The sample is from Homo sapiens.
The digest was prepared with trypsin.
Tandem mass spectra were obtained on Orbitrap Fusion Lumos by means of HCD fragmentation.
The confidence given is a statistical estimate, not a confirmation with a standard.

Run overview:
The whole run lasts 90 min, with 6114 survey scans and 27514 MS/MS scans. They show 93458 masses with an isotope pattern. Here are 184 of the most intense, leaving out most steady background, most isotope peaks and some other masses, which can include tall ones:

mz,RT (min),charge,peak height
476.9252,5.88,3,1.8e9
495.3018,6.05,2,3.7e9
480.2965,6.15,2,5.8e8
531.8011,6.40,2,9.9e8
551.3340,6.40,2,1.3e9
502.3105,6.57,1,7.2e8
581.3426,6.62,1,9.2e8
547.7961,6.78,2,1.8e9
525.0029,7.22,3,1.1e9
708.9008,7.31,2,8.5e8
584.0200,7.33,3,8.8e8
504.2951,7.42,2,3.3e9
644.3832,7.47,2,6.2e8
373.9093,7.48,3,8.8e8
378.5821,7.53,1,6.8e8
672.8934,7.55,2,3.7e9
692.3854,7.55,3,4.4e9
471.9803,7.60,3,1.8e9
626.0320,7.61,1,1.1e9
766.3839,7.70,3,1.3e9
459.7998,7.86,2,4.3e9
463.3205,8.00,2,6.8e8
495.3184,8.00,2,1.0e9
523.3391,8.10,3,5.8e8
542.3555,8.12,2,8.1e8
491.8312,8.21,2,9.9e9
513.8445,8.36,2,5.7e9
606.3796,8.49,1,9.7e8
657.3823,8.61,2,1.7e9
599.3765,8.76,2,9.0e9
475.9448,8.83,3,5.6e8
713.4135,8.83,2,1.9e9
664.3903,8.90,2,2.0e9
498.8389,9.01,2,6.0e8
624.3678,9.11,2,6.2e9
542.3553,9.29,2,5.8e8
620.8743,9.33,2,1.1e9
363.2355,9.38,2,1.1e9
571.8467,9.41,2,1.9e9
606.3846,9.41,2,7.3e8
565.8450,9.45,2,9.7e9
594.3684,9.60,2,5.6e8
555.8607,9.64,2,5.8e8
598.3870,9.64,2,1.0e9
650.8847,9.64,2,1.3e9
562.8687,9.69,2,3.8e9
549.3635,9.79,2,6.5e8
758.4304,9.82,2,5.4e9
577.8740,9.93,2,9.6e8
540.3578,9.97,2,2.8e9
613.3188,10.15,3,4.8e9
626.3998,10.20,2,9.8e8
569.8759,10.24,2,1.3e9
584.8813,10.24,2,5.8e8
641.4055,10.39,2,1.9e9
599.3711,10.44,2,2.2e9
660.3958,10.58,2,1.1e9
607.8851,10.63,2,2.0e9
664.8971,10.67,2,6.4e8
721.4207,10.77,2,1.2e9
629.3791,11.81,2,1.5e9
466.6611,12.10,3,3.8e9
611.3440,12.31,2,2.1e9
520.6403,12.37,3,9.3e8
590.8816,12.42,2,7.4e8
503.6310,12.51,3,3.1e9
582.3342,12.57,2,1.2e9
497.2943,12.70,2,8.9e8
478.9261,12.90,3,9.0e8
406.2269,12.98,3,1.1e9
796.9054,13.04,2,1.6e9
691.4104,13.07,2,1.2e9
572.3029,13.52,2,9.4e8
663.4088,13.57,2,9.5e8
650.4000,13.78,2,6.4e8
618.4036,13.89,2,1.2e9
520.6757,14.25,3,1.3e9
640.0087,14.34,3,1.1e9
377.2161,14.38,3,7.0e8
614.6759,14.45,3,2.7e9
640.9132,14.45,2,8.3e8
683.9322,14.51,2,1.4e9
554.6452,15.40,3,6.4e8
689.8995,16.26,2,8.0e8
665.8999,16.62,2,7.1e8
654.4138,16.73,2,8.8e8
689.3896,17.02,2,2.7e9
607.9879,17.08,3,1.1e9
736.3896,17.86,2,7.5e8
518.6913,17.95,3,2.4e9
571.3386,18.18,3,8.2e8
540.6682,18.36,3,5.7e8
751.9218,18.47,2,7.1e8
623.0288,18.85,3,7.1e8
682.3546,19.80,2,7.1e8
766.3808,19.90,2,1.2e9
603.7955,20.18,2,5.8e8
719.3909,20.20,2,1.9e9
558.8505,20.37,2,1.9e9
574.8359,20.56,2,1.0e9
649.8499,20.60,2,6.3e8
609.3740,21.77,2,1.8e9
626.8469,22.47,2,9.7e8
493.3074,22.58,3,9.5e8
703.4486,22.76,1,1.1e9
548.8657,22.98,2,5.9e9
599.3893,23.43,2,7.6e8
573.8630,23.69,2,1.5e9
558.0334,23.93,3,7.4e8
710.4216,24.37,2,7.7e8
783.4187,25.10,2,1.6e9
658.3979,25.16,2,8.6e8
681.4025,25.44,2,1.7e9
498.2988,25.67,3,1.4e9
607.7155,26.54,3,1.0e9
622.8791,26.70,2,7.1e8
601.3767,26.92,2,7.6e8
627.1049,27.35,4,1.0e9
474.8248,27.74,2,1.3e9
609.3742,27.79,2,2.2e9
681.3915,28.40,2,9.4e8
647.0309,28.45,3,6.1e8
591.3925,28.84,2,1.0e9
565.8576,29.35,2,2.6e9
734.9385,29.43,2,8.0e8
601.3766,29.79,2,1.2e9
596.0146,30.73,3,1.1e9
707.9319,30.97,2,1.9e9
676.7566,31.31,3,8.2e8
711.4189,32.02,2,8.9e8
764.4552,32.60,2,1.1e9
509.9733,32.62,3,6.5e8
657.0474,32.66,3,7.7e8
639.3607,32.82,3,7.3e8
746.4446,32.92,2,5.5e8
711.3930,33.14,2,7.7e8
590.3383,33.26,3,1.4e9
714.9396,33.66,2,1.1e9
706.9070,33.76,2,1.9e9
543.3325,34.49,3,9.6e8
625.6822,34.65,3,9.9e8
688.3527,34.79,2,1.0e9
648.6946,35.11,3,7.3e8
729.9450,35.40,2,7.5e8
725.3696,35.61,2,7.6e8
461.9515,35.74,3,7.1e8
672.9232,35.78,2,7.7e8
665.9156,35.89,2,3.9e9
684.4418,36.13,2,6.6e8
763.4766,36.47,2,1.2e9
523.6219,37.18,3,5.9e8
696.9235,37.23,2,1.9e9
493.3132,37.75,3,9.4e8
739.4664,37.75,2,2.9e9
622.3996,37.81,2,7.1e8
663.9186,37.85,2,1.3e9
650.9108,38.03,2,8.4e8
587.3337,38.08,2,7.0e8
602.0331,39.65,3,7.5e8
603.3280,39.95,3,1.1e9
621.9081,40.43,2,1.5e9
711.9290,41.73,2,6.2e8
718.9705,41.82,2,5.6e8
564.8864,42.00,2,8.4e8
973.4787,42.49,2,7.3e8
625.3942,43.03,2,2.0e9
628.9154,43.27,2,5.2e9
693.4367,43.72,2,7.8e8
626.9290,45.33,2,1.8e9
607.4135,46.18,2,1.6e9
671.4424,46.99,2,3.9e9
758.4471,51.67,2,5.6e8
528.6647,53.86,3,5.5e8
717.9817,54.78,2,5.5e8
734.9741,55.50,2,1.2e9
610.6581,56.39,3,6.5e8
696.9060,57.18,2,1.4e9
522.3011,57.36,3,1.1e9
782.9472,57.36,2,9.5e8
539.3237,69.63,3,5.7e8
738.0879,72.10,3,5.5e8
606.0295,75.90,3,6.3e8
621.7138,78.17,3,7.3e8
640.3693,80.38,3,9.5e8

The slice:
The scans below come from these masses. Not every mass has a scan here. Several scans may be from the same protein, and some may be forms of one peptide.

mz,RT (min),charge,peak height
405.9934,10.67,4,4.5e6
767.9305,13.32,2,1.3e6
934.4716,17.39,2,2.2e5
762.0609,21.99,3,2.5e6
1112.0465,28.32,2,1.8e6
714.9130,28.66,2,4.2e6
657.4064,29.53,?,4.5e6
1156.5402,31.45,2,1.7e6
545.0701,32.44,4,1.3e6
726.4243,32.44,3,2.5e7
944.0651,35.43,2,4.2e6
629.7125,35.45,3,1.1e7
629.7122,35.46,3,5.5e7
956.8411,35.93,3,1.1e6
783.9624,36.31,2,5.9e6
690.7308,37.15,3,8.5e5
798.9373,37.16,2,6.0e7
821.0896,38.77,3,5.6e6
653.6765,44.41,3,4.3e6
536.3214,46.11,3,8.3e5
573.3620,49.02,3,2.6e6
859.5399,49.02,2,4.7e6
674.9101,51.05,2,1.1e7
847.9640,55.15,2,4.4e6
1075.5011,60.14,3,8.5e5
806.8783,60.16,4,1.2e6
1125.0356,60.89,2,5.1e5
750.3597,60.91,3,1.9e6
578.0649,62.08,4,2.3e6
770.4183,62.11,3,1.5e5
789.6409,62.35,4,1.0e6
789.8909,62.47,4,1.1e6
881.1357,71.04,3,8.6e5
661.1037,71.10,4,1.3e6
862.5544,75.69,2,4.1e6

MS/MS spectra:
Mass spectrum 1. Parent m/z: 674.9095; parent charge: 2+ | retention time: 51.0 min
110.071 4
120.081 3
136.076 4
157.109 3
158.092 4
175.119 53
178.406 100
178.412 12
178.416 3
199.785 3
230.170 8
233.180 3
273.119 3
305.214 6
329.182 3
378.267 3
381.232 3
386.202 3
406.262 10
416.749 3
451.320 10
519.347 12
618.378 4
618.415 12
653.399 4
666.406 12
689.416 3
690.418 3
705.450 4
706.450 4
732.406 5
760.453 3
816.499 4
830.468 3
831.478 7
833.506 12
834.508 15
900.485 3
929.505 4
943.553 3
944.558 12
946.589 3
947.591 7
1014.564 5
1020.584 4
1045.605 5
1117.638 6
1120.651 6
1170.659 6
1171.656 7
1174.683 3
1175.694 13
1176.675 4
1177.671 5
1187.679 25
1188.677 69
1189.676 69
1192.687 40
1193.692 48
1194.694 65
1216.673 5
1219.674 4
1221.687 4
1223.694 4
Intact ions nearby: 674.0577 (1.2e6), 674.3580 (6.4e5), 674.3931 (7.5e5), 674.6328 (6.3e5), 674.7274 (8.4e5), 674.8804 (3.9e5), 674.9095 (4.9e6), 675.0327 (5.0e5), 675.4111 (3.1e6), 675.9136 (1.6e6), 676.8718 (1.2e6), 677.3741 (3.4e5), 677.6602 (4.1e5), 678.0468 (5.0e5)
Assignments: 157.109 (y1-H2O) | 158.092 (y1-NH3) | 175.119 (y1) | 273.119 (y2-NH3) | 305.214 (cleaved tag) | 378.267 (a1) | 386.202 (y3-NH3) | 406.262 (b1) | 519.347 (b2) | 618.415 (b3) | 705.450 (b4) | 830.468 (y7) | 833.506 (b5) | 943.553 (y8) | 946.589 (b6)
Top hit: (tmtpro)-TLVSQILDR
Est. probability: 99%

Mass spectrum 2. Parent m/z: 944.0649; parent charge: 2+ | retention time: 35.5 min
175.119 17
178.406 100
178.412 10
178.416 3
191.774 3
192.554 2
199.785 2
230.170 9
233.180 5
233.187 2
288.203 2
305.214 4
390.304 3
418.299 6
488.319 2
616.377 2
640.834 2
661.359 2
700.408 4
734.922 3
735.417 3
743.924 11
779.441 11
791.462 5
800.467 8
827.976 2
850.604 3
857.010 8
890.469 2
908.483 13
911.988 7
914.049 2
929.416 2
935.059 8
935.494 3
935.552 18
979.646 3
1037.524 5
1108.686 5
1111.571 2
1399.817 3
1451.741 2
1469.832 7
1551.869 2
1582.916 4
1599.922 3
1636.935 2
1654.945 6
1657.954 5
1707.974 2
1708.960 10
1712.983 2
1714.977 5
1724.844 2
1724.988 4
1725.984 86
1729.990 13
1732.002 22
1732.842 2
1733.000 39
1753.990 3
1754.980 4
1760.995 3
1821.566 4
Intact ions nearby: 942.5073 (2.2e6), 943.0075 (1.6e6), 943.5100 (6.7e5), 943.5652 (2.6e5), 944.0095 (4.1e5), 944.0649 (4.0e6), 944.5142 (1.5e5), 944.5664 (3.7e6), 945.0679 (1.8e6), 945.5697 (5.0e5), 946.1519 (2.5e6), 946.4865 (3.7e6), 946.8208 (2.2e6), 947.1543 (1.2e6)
Assignments: 175.119 (y1) | 288.203 (y2) | 305.214 (cleaved tag) | 390.304 (a1) | 418.299 (b1) | 488.319 (y4) | 616.377 (y5) | 700.408 (b6++) | 734.922 (b7-H2O++) | 735.417 (y9++) | 743.924 (b7++) | 779.441 (y6) | 791.462 (b8-H2O++) | 800.467 (b8++) | 850.604 (b2) | 857.010 (b9++) | 890.469 (y7-H2O) | 908.483 (y7) | 935.059 (precursor-H2O++) | 935.552 (precursor-NH3++) | 979.646 (b3) | 1037.524 (y8) | 1108.686 (b4) | 1399.817 (b6) | 1469.832 (y9) | 1599.922 (b8)
Top hit: (tmtpro)-LK(tmtpro)EEYQSLIR
Est. probability: 99%

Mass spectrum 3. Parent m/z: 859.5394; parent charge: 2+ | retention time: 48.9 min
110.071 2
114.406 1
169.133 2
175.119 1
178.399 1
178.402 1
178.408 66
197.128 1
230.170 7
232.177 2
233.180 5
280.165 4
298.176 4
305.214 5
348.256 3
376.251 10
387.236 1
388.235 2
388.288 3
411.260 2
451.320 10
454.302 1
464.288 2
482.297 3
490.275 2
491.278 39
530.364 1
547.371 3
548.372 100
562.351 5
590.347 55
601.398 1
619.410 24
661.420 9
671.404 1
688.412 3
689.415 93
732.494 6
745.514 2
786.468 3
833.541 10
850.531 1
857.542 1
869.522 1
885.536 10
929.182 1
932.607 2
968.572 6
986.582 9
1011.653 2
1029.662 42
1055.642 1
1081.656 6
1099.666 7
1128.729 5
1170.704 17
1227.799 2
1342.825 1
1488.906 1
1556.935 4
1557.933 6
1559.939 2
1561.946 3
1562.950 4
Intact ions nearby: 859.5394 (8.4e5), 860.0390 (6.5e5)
Assignments: 169.133 (int VP-CO) | 197.128 (int VP) | 280.165 (int PVT-H2O) | 298.176 (int PVT) | 305.214 (cleaved tag) | 348.256 (a1) | 376.251 (b1) | 411.260 (int PVTL) | 451.320 (y1) | 482.297 (int PVTLA) | 491.278 (b2) | 530.364 (y2-H2O) | 548.372 (y2) | 562.351 (a3) | 590.347 (b3) | 601.398 (y3-H2O) | 619.410 (y3) | 661.420 (a4) | 671.404 (b4-H2O) | 689.415 (b4) | 732.494 (y4) | 786.468 (b5) | 833.541 (y5) | 850.531 (precursor-H2O++) | 857.542 (a6) | 885.536 (b6) | 932.607 (y6) | 968.572 (b7-H2O) | 986.582 (b7) | 1011.653 (y7-H2O) | 1029.662 (y7) | 1081.656 (b8-H2O) | 1099.666 (b8) | 1128.729 (y8) | 1170.704 (b9) | 1227.799 (y9) | 1342.825 (y10)
Top hit: (tmtpro)-ADVVPVTLAPK(tmtpro)
Est. probability: 99%

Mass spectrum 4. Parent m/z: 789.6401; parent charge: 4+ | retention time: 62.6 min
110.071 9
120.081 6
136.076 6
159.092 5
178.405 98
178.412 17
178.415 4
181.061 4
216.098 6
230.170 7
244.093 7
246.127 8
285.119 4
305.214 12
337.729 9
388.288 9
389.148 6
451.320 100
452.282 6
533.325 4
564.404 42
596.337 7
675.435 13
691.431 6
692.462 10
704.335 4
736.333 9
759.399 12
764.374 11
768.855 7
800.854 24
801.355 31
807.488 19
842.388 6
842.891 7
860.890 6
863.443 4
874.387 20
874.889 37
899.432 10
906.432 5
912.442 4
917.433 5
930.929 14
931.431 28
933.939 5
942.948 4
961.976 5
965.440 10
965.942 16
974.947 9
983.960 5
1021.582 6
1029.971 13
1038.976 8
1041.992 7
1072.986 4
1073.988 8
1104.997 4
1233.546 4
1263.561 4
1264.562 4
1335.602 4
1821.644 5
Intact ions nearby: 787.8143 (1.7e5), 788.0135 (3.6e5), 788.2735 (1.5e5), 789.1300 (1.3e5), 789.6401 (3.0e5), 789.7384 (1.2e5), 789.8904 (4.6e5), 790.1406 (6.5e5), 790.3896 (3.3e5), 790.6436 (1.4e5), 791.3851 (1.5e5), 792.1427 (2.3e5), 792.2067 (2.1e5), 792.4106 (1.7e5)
Assignments: 110.071 (immonium H) | 120.081 (immonium F) | 136.076 (immonium Y) | 216.098 (int SQ) | 244.093 (int DQ) | 305.214 (cleaved tag) | 389.148 (int C(cam)LD) | 451.320 (y1) | 452.282 (b1) | 564.404 (y2) | 596.337 (b3) | 675.435 (y3-NH3) | 692.462 (y3) | 736.333 (b10++) | 759.399 (b4) | 800.854 (b11++) | 801.355 (b11++ isotope) | 807.488 (y4) | 874.387 (b12++) | 874.889 (b12++ isotope) | 906.432 (b5) | 930.929 (b13++) | 931.431 (b13++ isotope) | 965.440 (b14-H2O++) | 965.942 (b14-H2O++ isotope) | 1029.971 (b15-NH3++) | 1263.561 (b8) | 1264.562 (b8 isotope)
Top hit: (tmtpro)-FSGYM(ox)QNDAHEFLSQC(cam)LDQLK(tmtpro)
Est. probability: 99%

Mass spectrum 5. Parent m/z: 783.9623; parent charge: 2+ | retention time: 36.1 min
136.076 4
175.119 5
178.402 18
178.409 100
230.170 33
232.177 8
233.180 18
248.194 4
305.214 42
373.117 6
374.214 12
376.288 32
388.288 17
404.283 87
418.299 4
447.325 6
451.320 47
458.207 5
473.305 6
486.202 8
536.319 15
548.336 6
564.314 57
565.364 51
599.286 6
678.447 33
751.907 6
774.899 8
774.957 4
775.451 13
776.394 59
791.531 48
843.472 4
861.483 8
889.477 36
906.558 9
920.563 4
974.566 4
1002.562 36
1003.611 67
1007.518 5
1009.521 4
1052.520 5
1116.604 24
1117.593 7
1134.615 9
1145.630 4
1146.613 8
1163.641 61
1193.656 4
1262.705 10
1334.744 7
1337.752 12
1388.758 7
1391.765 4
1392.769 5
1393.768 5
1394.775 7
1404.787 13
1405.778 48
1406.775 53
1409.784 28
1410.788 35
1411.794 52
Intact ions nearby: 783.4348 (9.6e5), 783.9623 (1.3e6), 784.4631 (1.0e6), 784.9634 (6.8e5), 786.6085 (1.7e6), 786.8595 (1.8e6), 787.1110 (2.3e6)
Assignments: 305.214 (cleaved tag) | 373.117 (int C(cam)PD) | 376.288 (a1) | 404.283 (b1) | 451.320 (y1) | 486.202 (int C(cam)PDL) | 536.319 (a2) | 548.336 (y2-NH3) | 564.314 (b2) | 565.364 (y2) | 678.447 (y3) | 774.957 (precursor-H2O++) | 775.451 (precursor-NH3++) | 776.394 (b4) | 791.531 (y4) | 861.483 (a5) | 889.477 (b5) | 906.558 (y5) | 974.566 (a6) | 1002.562 (b6) | 1003.611 (y6) | 1116.604 (b7) | 1145.630 (y7-H2O) | 1146.613 (y7-NH3) | 1163.641 (y7)
Top hit: (tmtpro)-VC(cam)PDLLNK(tmtpro)
Est. probability: 99%

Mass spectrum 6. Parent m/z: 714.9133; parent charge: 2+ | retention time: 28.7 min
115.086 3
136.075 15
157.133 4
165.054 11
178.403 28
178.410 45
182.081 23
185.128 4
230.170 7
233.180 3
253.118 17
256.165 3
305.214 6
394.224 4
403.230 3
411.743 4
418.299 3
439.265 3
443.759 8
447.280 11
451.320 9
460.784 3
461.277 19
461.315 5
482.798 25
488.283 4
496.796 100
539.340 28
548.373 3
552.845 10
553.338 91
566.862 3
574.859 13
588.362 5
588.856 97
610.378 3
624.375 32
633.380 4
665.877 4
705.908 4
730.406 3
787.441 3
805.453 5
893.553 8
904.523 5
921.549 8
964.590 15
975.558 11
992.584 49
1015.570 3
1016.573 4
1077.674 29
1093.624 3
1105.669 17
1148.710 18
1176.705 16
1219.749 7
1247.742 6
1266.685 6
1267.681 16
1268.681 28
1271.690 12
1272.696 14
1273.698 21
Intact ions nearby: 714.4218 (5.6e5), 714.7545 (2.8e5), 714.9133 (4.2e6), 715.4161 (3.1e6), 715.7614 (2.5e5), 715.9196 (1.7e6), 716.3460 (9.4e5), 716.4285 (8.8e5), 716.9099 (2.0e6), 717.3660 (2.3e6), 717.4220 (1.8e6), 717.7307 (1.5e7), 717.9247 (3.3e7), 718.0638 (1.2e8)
Assignments: 136.075 (immonium Y) | 157.133 (int AI-CO) | 182.081 (y1) | 185.128 (int AI) | 253.118 (y2) | 256.165 (int AIA) | 305.214 (cleaved tag) | 461.277 (b5++) | 461.315 (b1) | 488.283 (b6-NH3++) | 496.796 (b6++) | 553.338 (b7++) | 588.856 (b8++) | 624.375 (b9++) | 705.908 (precursor-H2O++) | 805.453 (b4-NH3) | 893.553 (a5) | 904.523 (b5-NH3) | 921.549 (b5) | 964.590 (a6) | 975.558 (b6-NH3) | 992.584 (b6) | 1077.674 (a7) | 1105.669 (b7) | 1148.710 (a8) | 1176.705 (b8) | 1219.749 (a9) | 1247.742 (b9)
Top hit: (tmtpro)-RPYTVAIAAY
Est. probability: 99%

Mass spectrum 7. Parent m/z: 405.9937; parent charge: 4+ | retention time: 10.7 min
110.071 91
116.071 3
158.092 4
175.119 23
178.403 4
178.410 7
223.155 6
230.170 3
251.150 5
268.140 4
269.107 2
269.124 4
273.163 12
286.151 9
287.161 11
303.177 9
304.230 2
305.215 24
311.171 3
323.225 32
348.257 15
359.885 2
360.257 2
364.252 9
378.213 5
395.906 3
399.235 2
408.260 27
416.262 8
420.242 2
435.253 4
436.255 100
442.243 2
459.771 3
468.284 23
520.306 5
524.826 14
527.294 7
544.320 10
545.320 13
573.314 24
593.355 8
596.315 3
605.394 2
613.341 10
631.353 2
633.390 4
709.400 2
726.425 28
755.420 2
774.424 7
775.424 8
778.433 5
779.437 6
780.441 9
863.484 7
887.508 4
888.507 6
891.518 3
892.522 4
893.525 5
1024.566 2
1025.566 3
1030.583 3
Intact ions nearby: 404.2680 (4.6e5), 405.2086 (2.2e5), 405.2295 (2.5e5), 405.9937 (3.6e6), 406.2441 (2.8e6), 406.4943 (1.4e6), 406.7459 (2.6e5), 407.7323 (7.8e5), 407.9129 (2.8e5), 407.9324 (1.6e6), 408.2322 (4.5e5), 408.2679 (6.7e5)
Assignments: no ion series assigned
Top hit: unassigned

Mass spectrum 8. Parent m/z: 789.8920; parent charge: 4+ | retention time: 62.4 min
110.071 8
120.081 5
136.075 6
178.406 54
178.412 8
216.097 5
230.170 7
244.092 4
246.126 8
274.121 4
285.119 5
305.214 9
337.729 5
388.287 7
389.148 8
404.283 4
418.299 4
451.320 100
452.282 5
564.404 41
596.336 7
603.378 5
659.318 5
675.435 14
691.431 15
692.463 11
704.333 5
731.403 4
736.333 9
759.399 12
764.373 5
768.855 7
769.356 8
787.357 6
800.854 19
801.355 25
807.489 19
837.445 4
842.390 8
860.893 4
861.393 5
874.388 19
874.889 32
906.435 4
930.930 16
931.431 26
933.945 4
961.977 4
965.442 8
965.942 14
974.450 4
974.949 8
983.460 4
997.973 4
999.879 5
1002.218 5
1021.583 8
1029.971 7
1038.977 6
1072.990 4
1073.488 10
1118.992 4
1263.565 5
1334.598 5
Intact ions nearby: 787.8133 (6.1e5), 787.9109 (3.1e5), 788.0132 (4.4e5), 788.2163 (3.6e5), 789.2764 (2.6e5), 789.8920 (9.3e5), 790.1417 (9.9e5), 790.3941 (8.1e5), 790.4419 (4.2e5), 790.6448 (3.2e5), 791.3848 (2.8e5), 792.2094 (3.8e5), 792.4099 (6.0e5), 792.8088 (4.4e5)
Assignments: 110.071 (immonium H) | 120.081 (immonium F) | 136.075 (immonium Y) | 216.097 (int SQ) | 244.092 (int DQ) | 246.126 (int C(cam)L-CO) | 274.121 (int C(cam)L) | 305.214 (cleaved tag) | 389.148 (int C(cam)LD) | 451.320 (y1) | 452.282 (b1) | 564.404 (y2) | 596.336 (b3) | 675.435 (y3-NH3) | 692.463 (y3) | 731.403 (a4) | 736.333 (b10++) | 759.399 (b4) | 800.854 (b11++) | 801.355 (b11++ isotope) | 807.489 (y4) | 874.388 (b12++) | 874.889 (b12++ isotope) | 906.435 (b5) | 930.930 (b13++) | 931.431 (b13++ isotope) | 965.442 (b14-H2O++) | 965.942 (b14-NH3++) | 974.450 (b14++) | 974.949 (b14++ isotope) | 1029.971 (b15-NH3++) | 1263.565 (b8) | 1334.598 (b9)
Top hit: (tmtpro)-FSGYM(ox)QNDAHEFLSQC(cam)LDQLK(tmtpro) as its M+1 isotope
Est. probability: 99%

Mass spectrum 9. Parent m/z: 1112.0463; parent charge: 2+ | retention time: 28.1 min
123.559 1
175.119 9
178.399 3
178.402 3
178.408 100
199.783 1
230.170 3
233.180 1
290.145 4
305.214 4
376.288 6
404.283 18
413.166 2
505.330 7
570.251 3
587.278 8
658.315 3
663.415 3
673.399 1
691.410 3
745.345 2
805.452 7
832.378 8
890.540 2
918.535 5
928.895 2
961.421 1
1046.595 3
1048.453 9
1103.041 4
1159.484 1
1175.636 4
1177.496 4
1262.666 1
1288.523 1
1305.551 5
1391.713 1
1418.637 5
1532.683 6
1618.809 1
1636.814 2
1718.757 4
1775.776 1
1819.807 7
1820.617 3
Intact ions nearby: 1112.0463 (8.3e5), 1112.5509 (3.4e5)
Assignments: 175.119 (y1) | 290.145 (y2) | 305.214 (cleaved tag) | 376.288 (a1) | 404.283 (b1) | 413.166 (int PAED) | 505.330 (b2) | 570.251 (y5-NH3) | 587.278 (y5) | 658.315 (y6) | 663.415 (a3) | 673.399 (b3-H2O) | 691.410 (b3) | 745.345 (y7) | 805.452 (b4) | 832.378 (y8) | 890.540 (a5) | 918.535 (b5) | 961.421 (y9) | 1046.595 (b6) | 1048.453 (y10) | 1103.041 (precursor-H2O++) | 1159.484 (y11-H2O) | 1175.636 (b7) | 1177.496 (y11) | 1262.666 (b8) | 1288.523 (y12-NH3) | 1305.551 (y12) | 1391.713 (b9) | 1418.637 (y13) | 1532.683 (y14) | 1618.809 (b12-H2O) | 1636.814 (b12) | 1718.757 (y15) | 1819.807 (y16)
Top hit: (tmtpro)-VTWNLQESESSAPAEDR
Est. probability: 99%

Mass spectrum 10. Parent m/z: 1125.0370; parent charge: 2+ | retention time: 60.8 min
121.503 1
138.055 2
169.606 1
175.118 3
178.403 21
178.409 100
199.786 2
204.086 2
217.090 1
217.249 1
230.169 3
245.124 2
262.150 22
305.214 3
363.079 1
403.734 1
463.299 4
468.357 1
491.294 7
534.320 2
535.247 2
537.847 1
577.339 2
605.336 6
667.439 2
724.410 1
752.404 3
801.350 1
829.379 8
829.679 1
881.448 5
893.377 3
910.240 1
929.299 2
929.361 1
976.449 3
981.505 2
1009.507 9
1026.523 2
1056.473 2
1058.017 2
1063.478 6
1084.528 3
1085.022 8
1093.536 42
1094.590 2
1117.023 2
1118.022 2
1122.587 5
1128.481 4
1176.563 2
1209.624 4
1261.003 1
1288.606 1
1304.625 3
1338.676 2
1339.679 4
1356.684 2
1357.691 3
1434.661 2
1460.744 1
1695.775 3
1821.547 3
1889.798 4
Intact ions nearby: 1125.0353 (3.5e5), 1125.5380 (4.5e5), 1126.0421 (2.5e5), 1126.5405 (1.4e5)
Assignments: 175.118 (y1) | 245.124 (y2-NH3) | 262.150 (y2) | 305.214 (cleaved tag) | 463.299 (a1) | 491.294 (b1) | 535.247 (y5) | 577.339 (a2) | 605.336 (b2) | 724.410 (a3) | 752.404 (b3) | 829.379 (y8-CH4SO) | 881.448 (b4) | 893.377 (y8) | 976.449 (y9-CH4SO) | 981.505 (a5) | 1009.507 (b5) | 1063.478 (y10-CH4SO) | 1094.590 (a6) | 1122.587 (b6) | 1176.563 (y11-CH4SO) | 1209.624 (b7) | 1304.625 (y12-CH4SO) | 1338.676 (b8-H2O) | 1356.684 (b8) | 1357.691 (b8 isotope)
Top hit: (tmtpro)-WNFEQISFPNM(ox)ASDSR
Est. probability: 99%

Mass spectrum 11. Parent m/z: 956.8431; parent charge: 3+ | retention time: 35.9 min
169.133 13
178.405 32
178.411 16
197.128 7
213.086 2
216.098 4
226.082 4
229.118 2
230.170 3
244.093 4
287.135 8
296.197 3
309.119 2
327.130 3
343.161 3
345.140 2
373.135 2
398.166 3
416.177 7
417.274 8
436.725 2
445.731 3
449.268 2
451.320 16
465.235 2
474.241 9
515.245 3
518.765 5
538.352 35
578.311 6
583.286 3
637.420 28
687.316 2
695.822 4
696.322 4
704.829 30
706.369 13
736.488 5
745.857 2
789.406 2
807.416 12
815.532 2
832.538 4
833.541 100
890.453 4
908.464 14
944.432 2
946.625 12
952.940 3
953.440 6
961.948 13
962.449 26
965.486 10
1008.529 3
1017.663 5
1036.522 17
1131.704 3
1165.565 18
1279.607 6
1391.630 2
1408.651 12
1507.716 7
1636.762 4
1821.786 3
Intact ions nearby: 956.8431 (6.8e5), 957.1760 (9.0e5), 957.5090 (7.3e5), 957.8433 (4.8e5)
Assignments: 169.133 (int PV-CO) | 197.128 (int PV) | 216.098 (int TN) | 226.082 (int EN-H2O) | 229.118 (int EV) | 244.093 (int EN) | 287.135 (int TNA) | 296.197 (int PVV) | 327.130 (int SEQ-H2O) | 343.161 (int NEV) | 345.140 (int SEQ) | 373.135 (int ENE) | 416.177 (int ETNA) | 417.274 (y5++) | 449.268 (b2) | 451.320 (y1) | 538.352 (y2) | 578.311 (b3) | 637.420 (y3) | 706.369 (b4) | 736.488 (y4) | 789.406 (b5-H2O) | 807.416 (b5) | 815.532 (y5-H2O) | 833.541 (y5) | 890.453 (b6-H2O) | 908.464 (b6) | 946.625 (y6) | 965.486 (b7) | 1008.529 (a8) | 1017.663 (y7) | 1036.522 (b8) | 1131.704 (y8) | 1165.565 (b9) | 1279.607 (b10) | 1391.630 (b11-NH3) | 1408.651 (b11) | 1507.716 (b12) | 1636.762 (b13)
Top hit: (tmtpro)-GSEQTTGAENEVETNALPVVSK(tmtpro)
Est. probability: 99%

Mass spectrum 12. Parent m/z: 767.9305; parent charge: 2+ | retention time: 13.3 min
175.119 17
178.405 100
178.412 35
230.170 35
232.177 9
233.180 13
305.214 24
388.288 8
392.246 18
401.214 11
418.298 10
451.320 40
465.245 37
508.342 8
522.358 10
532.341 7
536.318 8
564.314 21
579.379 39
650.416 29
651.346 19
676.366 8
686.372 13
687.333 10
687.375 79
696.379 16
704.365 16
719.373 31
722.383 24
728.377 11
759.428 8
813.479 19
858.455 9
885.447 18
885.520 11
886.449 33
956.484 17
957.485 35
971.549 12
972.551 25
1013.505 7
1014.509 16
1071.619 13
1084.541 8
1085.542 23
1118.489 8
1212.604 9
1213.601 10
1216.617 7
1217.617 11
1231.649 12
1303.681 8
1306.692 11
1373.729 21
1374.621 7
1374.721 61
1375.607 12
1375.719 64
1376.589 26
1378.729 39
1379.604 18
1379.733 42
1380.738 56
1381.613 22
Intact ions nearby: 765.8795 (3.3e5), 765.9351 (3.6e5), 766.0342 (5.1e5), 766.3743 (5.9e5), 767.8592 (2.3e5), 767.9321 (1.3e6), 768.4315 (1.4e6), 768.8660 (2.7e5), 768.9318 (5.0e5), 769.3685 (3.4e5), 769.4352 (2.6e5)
Assignments: 305.214 (cleaved tag) | 451.320 (y1) | 465.245 (b1) | 522.358 (y2) | 536.318 (a2) | 564.314 (b2) | 579.379 (y3) | 650.416 (y4) | 651.346 (b3) | 704.365 (b4-H2O) | 722.383 (b4) | 813.479 (y5) | 885.447 (b5) | 956.484 (b6) | 971.549 (y7) | 1013.505 (b7) | 1084.541 (b8)
Top hit: (tmtpro)-C(cam)VSAYAGAK(tmtpro)
Est. probability: 99%

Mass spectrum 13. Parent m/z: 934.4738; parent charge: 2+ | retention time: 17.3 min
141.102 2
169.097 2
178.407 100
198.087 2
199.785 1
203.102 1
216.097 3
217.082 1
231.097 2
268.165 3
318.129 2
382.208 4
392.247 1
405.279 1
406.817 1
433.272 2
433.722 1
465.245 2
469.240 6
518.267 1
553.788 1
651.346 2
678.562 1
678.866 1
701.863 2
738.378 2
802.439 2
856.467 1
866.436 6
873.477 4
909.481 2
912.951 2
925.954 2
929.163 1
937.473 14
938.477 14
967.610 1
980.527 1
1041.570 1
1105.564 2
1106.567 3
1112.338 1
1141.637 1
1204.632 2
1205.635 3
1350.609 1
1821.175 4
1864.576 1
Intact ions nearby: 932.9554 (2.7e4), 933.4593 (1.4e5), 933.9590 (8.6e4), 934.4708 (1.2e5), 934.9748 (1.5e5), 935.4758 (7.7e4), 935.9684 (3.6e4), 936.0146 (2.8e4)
Assignments: 217.082 (y2-H2O) | 318.129 (y3-H2O) | 405.279 (a1) | 433.272 (b1) | 651.346 (b3) | 738.378 (b4) | 802.439 (b5-CH4SO) | 866.436 (b5) | 873.477 (b6-CH4SO) | 909.481 (a6) | 925.954 (precursor-NH3++) | 937.473 (b6) | 938.477 (b6 isotope) | 1041.570 (b8-CH4SO) | 1105.564 (b8) | 1204.632 (b9) | 1205.635 (b9 isotope)
Top hit: (tmtpro)-QM(ox)ASQAPAVNTLTES
Est. probability: 99%

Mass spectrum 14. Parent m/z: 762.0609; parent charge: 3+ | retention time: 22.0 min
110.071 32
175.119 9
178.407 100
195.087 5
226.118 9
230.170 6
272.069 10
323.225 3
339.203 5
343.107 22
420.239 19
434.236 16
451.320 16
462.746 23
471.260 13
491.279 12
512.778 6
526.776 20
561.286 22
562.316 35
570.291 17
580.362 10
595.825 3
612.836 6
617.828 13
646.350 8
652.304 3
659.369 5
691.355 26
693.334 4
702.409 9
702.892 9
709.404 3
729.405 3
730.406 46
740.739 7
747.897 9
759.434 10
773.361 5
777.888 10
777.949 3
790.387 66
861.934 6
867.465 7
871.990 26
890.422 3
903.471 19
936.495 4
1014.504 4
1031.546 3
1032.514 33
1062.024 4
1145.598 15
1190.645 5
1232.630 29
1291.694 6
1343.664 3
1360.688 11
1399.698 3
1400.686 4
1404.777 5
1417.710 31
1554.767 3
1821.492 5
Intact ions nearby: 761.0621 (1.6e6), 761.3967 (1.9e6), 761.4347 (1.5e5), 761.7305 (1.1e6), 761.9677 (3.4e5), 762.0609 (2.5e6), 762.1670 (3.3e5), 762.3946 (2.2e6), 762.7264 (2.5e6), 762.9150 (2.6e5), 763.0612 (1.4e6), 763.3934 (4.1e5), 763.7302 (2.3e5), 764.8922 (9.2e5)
Assignments: 110.071 (immonium H) | 175.119 (y1) | 195.087 (int HG) | 420.239 (b1) | 434.236 (b6++) | 462.746 (b7++) | 491.279 (b2) | 526.776 (b8++) | 561.286 (b9-H2O++) | 562.316 (b3) | 570.291 (b9++) | 617.828 (b10-H2O++) | 659.369 (b4) | 691.355 (b11++) | 693.334 (y6) | 702.409 (a5) | 730.406 (b5) | 747.897 (b12++) | 773.361 (y7-NH3) | 777.888 (y14++) | 790.387 (y7) | 861.934 (y16++) | 867.465 (b6) | 903.471 (y8) | 1014.504 (y9-H2O) | 1032.514 (y9) | 1145.598 (y10) | 1232.630 (y11) | 1343.664 (y12-NH3) | 1360.688 (y12) | 1399.698 (y13-H2O) | 1400.686 (y13-NH3) | 1417.710 (y13) | 1554.767 (y14)
Top hit: (tmtpro)-DAAPAHGQSIEIPSAC(cam)ISR
Est. probability: 99%

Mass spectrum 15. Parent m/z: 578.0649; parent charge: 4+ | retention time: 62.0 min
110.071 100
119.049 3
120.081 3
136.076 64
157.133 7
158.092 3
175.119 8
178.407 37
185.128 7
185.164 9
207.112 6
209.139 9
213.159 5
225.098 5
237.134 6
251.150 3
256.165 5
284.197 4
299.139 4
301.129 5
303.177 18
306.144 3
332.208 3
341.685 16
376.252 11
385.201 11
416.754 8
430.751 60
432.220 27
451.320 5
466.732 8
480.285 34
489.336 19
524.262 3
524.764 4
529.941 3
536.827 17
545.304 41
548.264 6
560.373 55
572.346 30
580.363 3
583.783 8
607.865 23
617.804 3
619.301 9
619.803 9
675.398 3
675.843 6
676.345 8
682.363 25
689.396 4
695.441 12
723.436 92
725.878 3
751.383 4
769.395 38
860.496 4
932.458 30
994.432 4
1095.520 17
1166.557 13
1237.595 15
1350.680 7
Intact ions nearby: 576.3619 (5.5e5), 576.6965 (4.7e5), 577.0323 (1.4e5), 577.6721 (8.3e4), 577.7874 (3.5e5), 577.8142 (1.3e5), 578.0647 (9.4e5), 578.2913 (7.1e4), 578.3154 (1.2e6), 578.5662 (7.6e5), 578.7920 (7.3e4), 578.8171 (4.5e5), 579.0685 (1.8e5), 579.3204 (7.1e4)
Assignments: 110.071 (immonium H) | 136.076 (immonium Y) | 157.133 (int IA-CO) | 158.092 (y1-NH3) | 175.119 (y1) | 185.128 (int IA) | 185.164 (int VL-CO) | 209.139 (int HV-CO) | 213.159 (int VL) | 225.098 (int SH) | 237.134 (int HV) | 251.150 (int HL) | 256.165 (int LAA) | 284.197 (int VLA) | 301.129 (int YH) | 303.177 (y3) | 306.144 (int AAY) | 341.685 (y6++) | 376.252 (b1) | 385.201 (y7++) | 430.751 (b5++) | 432.220 (y4) | 466.732 (y8++) | 480.285 (b6++) | 489.336 (b2) | 536.827 (b7++) | 545.304 (y5) | 548.264 (y9++) | 560.373 (b3) | 572.346 (b8++) | 583.783 (y10++) | 607.865 (b9++) | 619.301 (y11++) | 619.803 (y11++ isotope) | 675.843 (y12++) | 676.345 (y12++ isotope) | 682.363 (y6) | 689.396 (b10++) | 695.441 (a4) | 723.436 (b4) | 751.383 (y7-H2O) | 769.395 (y7) | 860.496 (b5) | 932.458 (y8) | 1095.520 (y9) | 1166.557 (y10) | 1237.595 (y11) | 1350.680 (y12)
Top hit: (tmtpro)-AIAYHVLAAYYSHLEGAR
Est. probability: 99%

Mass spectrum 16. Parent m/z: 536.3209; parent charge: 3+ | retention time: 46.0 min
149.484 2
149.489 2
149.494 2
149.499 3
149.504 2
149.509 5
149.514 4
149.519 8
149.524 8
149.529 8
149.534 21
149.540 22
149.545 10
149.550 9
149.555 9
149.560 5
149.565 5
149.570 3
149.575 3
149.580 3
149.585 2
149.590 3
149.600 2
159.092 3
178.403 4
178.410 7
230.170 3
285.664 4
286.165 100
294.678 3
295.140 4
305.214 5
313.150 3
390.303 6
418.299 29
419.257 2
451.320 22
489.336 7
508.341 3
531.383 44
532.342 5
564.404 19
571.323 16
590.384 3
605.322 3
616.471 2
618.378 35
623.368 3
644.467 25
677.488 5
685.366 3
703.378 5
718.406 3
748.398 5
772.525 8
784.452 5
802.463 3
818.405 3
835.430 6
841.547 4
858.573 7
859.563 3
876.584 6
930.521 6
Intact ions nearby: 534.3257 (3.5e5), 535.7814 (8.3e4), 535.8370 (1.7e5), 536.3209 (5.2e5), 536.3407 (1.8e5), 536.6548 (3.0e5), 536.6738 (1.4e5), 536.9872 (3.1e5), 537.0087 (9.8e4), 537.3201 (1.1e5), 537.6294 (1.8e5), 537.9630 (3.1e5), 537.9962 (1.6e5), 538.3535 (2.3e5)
Assignments: no ion series assigned
Top hit: unidentified

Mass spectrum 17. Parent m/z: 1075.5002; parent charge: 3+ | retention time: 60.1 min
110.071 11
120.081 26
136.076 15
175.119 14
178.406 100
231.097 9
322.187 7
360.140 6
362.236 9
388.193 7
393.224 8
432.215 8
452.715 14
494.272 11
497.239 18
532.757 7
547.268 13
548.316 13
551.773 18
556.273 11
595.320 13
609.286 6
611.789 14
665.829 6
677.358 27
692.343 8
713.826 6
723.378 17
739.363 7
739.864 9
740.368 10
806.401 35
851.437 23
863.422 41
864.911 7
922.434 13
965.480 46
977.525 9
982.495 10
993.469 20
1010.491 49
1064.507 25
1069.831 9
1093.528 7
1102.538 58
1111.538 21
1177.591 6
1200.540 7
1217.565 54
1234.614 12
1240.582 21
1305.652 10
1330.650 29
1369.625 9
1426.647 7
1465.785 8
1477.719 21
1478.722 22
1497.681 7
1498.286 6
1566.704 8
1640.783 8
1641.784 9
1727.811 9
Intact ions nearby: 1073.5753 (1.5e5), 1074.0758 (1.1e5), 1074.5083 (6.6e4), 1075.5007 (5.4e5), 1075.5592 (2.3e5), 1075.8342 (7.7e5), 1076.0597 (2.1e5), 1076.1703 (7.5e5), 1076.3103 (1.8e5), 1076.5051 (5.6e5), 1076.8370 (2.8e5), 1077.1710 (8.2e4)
Assignments: 110.071 (immonium H) | 120.081 (immonium F) | 136.076 (immonium Y) | 175.119 (y1) | 231.097 (int TE) | 322.187 (y2) | 360.140 (int TEE) | 362.236 (b1) | 393.224 (y3) | 494.272 (y4) | 548.316 (b2) | 551.773 (y9++) | 595.320 (y5) | 609.286 (y10++) | 665.829 (y11++) | 677.358 (b3) | 723.378 (y6) | 739.363 (y12++) | 739.864 (y12++ isotope) | 806.401 (b4) | 851.437 (y7) | 863.422 (b5) | 965.480 (y8) | 982.495 (a6) | 1010.491 (b6) | 1069.831 (precursor-NH3+++) | 1093.528 (b7-H2O) | 1102.538 (y9) | 1111.538 (b7) | 1200.540 (y10-NH3) | 1217.565 (y10) | 1240.582 (b8) | 1330.650 (y11) | 1369.625 (b9) | 1426.647 (b10) | 1477.719 (y12) | 1478.722 (y12 isotope) | 1497.681 (b11) | 1566.704 (b12-H2O) | 1640.783 (y13) | 1641.784 (y13 isotope) | 1727.811 (y14)
Top hit: (tmtpro)-GWEEGFTEEGASYFIDHNQQTTAFR
Est. probability: 99%
Probable second peptide in the scan: (tmtpro)-EEETEAAIGAPPTATEGPETK(tmtpro)PVLM(ox)ALAEGPGAEGPR (4+), giving 692.343 (b3) | 740.368 (y8) | 922.434 (b5) | 993.469 (b6) | 1064.507 (b7) | 1177.591 (b8) | 1234.614 (b9) | 1305.652 (b10)

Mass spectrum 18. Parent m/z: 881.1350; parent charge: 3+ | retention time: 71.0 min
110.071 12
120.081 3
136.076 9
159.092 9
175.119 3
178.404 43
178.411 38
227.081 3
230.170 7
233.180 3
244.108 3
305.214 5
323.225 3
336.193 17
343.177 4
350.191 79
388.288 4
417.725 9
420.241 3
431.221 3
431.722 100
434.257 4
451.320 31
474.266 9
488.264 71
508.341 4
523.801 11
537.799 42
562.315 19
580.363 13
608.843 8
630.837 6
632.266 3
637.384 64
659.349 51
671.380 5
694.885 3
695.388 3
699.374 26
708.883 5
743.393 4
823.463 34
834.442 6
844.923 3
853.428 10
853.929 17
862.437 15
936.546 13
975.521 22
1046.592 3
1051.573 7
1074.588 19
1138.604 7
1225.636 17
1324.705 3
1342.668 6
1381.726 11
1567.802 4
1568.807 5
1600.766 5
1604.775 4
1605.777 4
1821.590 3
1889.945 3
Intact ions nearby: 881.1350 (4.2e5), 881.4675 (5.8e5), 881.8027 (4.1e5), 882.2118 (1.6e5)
Assignments: 110.071 (immonium H) | 136.076 (immonium Y) | 159.092 (immonium W) | 244.108 (int WG) | 305.214 (cleaved tag) | 343.177 (int VWG) | 350.191 (b4++) | 431.722 (b5++) | 434.257 (b1) | 451.320 (y1) | 488.264 (b6++) | 537.799 (b7++) | 562.315 (b3) | 580.363 (y2) | 630.837 (b8++) | 637.384 (y3) | 659.349 (b9++) | 671.380 (a4) | 699.374 (b4) | 708.883 (b10++) | 743.393 (b11-H2O++) | 823.463 (y4) | 834.442 (a5) | 853.428 (b13++) | 853.929 (b13++ isotope) | 862.437 (b5) | 936.546 (y5) | 975.521 (b6) | 1046.592 (a7) | 1051.573 (y6) | 1074.588 (b7) | 1138.604 (y7) | 1225.636 (y8) | 1324.705 (y9) | 1381.726 (y10) | 1567.802 (y11) | 1568.807 (y11 isotope)
Top hit: (tmtpro)-EGAHYLVWGVSSDLWGEK(tmtpro)
Est. probability: 99%

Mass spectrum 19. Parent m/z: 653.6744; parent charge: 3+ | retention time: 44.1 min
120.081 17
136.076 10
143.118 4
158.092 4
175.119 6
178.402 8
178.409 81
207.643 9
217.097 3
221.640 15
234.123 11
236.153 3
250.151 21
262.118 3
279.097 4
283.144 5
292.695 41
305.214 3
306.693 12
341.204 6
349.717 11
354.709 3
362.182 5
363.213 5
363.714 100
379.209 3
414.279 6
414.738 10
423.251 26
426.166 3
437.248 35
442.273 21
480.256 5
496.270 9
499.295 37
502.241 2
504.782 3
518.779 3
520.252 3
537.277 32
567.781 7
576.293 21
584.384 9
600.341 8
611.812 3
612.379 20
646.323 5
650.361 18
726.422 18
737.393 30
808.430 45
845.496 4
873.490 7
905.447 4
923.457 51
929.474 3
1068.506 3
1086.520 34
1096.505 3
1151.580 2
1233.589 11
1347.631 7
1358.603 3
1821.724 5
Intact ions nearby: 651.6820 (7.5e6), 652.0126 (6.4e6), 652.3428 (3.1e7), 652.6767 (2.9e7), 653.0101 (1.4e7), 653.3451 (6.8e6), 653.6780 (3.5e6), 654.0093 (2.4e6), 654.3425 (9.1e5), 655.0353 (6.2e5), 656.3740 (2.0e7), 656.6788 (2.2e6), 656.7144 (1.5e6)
Assignments: 120.081 (immonium F) | 136.076 (immonium Y) | 158.092 (y1-NH3) | 175.119 (y1) | 221.640 (b1++) | 234.123 (int NF-CO) | 250.151 (b2++) | 262.118 (int NF) | 279.097 (int YD) | 305.214 (cleaved tag) | 306.693 (b3++) | 354.709 (b4-H2O++) | 362.182 (y3-NH3) | 363.714 (b4++) | 379.209 (y3) | 414.279 (a1) | 426.166 (int FYD) | 437.248 (b5++) | 442.273 (b1) | 480.256 (y4) | 499.295 (b2) | 518.779 (b6++) | 520.252 (y5-NH3) | 537.277 (y5) | 567.781 (b7-NH3++) | 576.293 (b7++) | 584.384 (a3) | 611.812 (b8++) | 612.379 (b3) | 646.323 (b9-H2O++) | 650.361 (y6) | 726.422 (b4) | 737.393 (y7) | 808.430 (y8) | 845.496 (a5) | 873.490 (b5) | 905.447 (y9-H2O) | 923.457 (y9) | 1068.506 (y10-H2O) | 1086.520 (y10) | 1151.580 (b7) | 1233.589 (y11) | 1347.631 (y12)
Top hit: (tmtpro)-HGINFYDASLGTFGR
Est. probability: 99%

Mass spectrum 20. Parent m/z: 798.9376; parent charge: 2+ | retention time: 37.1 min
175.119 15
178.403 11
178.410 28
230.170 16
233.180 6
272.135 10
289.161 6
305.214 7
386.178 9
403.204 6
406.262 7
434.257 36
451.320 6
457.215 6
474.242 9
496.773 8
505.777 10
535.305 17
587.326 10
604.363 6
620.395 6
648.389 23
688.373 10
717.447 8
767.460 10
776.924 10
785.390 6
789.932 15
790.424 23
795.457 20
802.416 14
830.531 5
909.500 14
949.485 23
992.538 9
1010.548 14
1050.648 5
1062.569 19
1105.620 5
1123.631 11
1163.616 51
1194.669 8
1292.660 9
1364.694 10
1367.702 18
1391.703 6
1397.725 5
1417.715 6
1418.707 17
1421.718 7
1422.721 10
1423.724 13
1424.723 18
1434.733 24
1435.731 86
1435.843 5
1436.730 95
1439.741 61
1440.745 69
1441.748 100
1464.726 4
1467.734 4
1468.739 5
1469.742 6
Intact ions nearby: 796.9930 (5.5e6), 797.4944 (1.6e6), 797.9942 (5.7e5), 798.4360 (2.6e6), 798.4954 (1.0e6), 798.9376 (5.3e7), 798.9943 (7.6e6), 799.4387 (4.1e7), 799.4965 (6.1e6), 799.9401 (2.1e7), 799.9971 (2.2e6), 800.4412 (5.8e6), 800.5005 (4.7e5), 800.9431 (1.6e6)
Assignments: 175.119 (y1) | 272.135 (y2-NH3) | 289.161 (y2) | 305.214 (cleaved tag) | 386.178 (y3-NH3) | 403.204 (y3) | 406.262 (a1) | 434.257 (b1) | 457.215 (y4-NH3) | 474.242 (y4) | 535.305 (b2) | 587.326 (y5) | 620.395 (a3) | 648.389 (b3) | 688.373 (y6) | 767.460 (a4) | 785.390 (y7-NH3) | 789.932 (precursor-H2O++) | 790.424 (precursor-NH3++) | 795.457 (b4) | 802.416 (y7) | 909.500 (b5) | 949.485 (y8) | 992.538 (b6-H2O) | 1010.548 (b6) | 1062.569 (y9) | 1105.620 (b7-H2O) | 1123.631 (b7) | 1163.616 (y10) | 1194.669 (b8)
Top hit: (tmtpro)-ETLFNTLANNR
Est. probability: 99%

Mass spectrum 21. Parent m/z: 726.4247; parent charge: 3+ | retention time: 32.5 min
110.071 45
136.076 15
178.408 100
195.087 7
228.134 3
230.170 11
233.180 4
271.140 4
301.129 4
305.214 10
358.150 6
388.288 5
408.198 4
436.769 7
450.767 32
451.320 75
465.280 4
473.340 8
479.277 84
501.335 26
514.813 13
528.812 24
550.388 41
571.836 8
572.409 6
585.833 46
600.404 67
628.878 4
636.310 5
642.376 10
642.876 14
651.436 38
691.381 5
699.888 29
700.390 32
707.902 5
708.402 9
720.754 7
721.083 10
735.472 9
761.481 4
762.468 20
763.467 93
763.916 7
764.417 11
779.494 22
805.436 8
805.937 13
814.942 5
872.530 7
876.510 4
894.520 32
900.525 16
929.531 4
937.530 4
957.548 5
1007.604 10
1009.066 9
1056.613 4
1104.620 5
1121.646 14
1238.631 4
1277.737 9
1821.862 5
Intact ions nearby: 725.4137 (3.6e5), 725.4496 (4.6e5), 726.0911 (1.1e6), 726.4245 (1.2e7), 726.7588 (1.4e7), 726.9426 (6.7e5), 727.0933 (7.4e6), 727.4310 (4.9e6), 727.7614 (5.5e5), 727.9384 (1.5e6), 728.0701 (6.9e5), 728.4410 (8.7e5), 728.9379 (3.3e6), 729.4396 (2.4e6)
Assignments: 110.071 (immonium H) | 136.076 (immonium Y) | 195.087 (int HG) | 228.134 (int NL) | 271.140 (int GVN) | 301.129 (int YH) | 305.214 (cleaved tag) | 358.150 (int YHG) | 408.198 (int HGVN) | 450.767 (b5++) | 451.320 (y1) | 473.340 (a2) | 479.277 (b6++) | 501.335 (b2) | 528.812 (b7++) | 550.388 (y2) | 572.409 (a3) | 585.833 (b8++) | 600.404 (b3) | 642.376 (b9++) | 642.876 (b9++ isotope) | 651.436 (y3) | 691.381 (b10-NH3++) | 699.888 (b10++) | 700.390 (b10++ isotope) | 707.902 (y10++) | 720.754 (precursor-NH3+++) | 721.083 (precursor-NH3+++ isotope) | 735.472 (a4) | 761.481 (y4-H2O) | 762.468 (y4-NH3) | 763.467 (b4) | 763.916 (b11++) | 764.417 (b11++ isotope) | 779.494 (y4) | 805.436 (b12-H2O++) | 805.937 (b12-H2O++ isotope) | 872.530 (a5) | 876.510 (y5-H2O) | 894.520 (y5) | 900.525 (b5) | 957.548 (b6) | 1007.604 (y6) | 1056.613 (b7) | 1104.620 (y7-NH3) | 1121.646 (y7) | 1277.737 (y9)
Top hit: (tmtpro)-PVVYHGVNLDQTVK(tmtpro)
Est. probability: 99%

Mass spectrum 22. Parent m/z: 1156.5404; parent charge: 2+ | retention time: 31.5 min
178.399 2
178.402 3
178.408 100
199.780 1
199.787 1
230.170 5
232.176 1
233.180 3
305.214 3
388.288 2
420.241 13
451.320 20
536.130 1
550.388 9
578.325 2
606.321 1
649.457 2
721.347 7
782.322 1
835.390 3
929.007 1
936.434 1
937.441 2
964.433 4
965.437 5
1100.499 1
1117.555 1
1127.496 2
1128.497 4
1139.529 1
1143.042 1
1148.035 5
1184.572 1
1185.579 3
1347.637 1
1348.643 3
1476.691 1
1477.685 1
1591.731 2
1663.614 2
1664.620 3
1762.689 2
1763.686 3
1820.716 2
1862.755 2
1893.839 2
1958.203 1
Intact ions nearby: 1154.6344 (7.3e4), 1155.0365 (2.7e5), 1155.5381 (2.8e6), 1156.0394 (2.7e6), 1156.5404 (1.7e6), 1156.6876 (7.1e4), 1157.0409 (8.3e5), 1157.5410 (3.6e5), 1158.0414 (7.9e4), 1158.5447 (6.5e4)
Assignments: 305.214 (cleaved tag) | 420.241 (b1) | 451.320 (y1) | 550.388 (y2) | 578.325 (a2) | 606.321 (b2) | 649.457 (y3) | 721.347 (b3) | 835.390 (b4) | 936.434 (a5) | 964.433 (b5) | 1127.496 (b6) | 1148.035 (precursor-NH3++) | 1477.685 (y10) | 1591.731 (y11) | 1762.689 (b12) | 1763.686 (b12 isotope)
Top hit: (tmtpro)-DWDNEYCSNECVVK(tmtpro)
Est. probability: 99%

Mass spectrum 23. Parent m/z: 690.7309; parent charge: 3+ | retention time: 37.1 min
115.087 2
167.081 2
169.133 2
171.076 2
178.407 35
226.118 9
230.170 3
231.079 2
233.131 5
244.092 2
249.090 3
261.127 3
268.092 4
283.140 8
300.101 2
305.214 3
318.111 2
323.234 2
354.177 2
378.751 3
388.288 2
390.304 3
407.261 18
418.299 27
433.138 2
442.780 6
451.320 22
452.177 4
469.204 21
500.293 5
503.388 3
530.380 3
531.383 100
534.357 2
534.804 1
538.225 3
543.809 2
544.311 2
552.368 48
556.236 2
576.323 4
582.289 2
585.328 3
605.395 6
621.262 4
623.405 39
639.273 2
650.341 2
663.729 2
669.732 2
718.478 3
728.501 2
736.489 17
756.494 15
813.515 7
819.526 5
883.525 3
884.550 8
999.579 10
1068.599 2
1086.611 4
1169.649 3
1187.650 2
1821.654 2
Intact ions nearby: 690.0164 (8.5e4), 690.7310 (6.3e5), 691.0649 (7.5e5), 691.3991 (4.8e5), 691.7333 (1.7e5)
Assignments: 226.118 (int PQ) | 231.079 (int TM(ox)-H2O) | 233.131 (int M(ox)L-CO) | 244.092 (int GAD) | 249.090 (int TM(ox)) | 261.127 (int M(ox)L) | 283.140 (int PQG) | 305.214 (cleaved tag) | 354.177 (int PQGA) | 390.304 (a1) | 418.299 (b1) | 451.320 (y1) | 469.204 (int PQGAD) | 503.388 (a2) | 531.383 (b2) | 534.357 (y2-H2O) | 552.368 (y2) | 556.236 (int PQGADS) | 605.395 (y3-H2O) | 623.405 (y3) | 718.478 (y4-H2O) | 728.501 (a4) | 736.489 (y4) | 756.494 (b4) | 813.515 (b5) | 819.526 (y5-CH4SO) | 883.525 (y5) | 884.550 (b6) | 999.579 (b7) | 1068.599 (b8-H2O) | 1086.611 (b8) | 1169.649 (b9-H2O) | 1187.650 (b9)
Top hit: (tmtpro)-IIPQGADSTM(ox)LATK(tmtpro)
Est. probability: 99%

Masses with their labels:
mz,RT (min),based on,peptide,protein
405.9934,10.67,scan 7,unknown,-
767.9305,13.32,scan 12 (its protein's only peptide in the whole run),(tmtpro)-C(cam)VSAYAGAK(tmtpro),LIPE (rests on one peptide)
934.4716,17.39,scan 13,(tmtpro)-QM(ox)ASQAPAVNTLTES,NUP214
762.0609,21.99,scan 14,(tmtpro)-DAAPAHGQSIEIPSAC(cam)ISR,PHRF1
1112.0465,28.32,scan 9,(tmtpro)-VTWNLQESESSAPAEDR,PHRF1
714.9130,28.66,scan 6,(tmtpro)-RPYTVAIAAY,"C3 of Bos taurus, a contaminant"
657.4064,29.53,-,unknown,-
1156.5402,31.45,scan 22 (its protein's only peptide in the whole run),(tmtpro)-DWDNEYCSNECVVK(tmtpro),TOX4 (rests on one peptide)
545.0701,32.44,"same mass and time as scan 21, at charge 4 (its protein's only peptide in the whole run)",(tmtpro)-PVVYHGVNLDQTVK(tmtpro),C2orf76 (rests on one peptide)
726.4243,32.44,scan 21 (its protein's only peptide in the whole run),(tmtpro)-PVVYHGVNLDQTVK(tmtpro),C2orf76 (rests on one peptide)
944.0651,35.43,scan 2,(tmtpro)-LK(tmtpro)EEYQSLIR,UFC1
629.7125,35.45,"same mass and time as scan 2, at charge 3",(tmtpro)-LK(tmtpro)EEYQSLIR,UFC1
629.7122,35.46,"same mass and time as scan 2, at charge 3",(tmtpro)-LK(tmtpro)EEYQSLIR,UFC1
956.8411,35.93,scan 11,(tmtpro)-GSEQTTGAENEVETNALPVVSK(tmtpro),CLSPN
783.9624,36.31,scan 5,(tmtpro)-VC(cam)PDLLNK(tmtpro),URB1
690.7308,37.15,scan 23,(tmtpro)-IIPQGADSTM(ox)LATK(tmtpro),NUP214
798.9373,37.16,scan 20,(tmtpro)-ETLFNTLANNR,NUP214
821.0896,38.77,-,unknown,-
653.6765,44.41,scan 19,(tmtpro)-HGINFYDASLGTFGR,URB1
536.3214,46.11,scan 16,unknown,-
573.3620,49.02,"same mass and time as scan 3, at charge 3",(tmtpro)-ADVVPVTLAPK(tmtpro),CLSPN
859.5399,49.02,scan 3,(tmtpro)-ADVVPVTLAPK(tmtpro),CLSPN
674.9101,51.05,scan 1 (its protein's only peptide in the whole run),(tmtpro)-TLVSQILDR,RIPOR2 (rests on one peptide)
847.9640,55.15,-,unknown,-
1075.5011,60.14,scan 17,(tmtpro)-GWEEGFTEEGASYFIDHNQQTTAFR,PLEKHA7
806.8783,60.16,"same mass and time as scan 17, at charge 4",(tmtpro)-GWEEGFTEEGASYFIDHNQQTTAFR,PLEKHA7
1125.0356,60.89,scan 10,(tmtpro)-WNFEQISFPNM(ox)ASDSR,TSEN54
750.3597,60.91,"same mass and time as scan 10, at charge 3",(tmtpro)-WNFEQISFPNM(ox)ASDSR,TSEN54
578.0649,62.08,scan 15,(tmtpro)-AIAYHVLAAYYSHLEGAR,URB1
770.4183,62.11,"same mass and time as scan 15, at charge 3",(tmtpro)-AIAYHVLAAYYSHLEGAR,URB1
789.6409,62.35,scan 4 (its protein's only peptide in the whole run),(tmtpro)-FSGYM(ox)QNDAHEFLSQC(cam)LDQLK(tmtpro),USP37 (rests on one peptide)
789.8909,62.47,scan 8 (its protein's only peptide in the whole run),(tmtpro)-FSGYM(ox)QNDAHEFLSQC(cam)LDQLK(tmtpro) as its M+1 isotope,USP37 (rests on one peptide)
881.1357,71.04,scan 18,(tmtpro)-EGAHYLVWGVSSDLWGEK(tmtpro),"C3 of Bos taurus, a contaminant"
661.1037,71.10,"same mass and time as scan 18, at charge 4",(tmtpro)-EGAHYLVWGVSSDLWGEK(tmtpro),"C3 of Bos taurus, a contaminant"
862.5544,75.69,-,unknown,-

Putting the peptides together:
- Scans 3 and 11: 2 peptides of Claspin (CLSPN, Q9HAW4). These scans cover residues 364-385 and 570-580 of its 1339 residues.
- Scans 5, 15 and 19: 3 peptides of Nucleolar pre-ribosomal-associated protein 1 (URB1, O60287). These scans cover residues 320-334, 366-373 and 1684-1701 of its 2271 residues.
- Scans 6 and 18: 2 peptides of Complement C3 (C3, Q2UVX4, Bos taurus), a common contaminant. These scans cover residues 1184-1193 and 1596-1613 of its 1661 residues.
- Scans 9 and 14: 2 peptides of PHD and RING finger domain-containing protein 1 (PHRF1, Q9P1Y6). These scans cover residues 695-713 and 1403-1419 of its 1649 residues.
- Scans 13, 20 and 23: 3 peptides of Nuclear pore complex protein Nup214 (NUP214, P35658). These scans cover residues 855-865, 1060-1073 and 1100-1114 of its 2090 residues.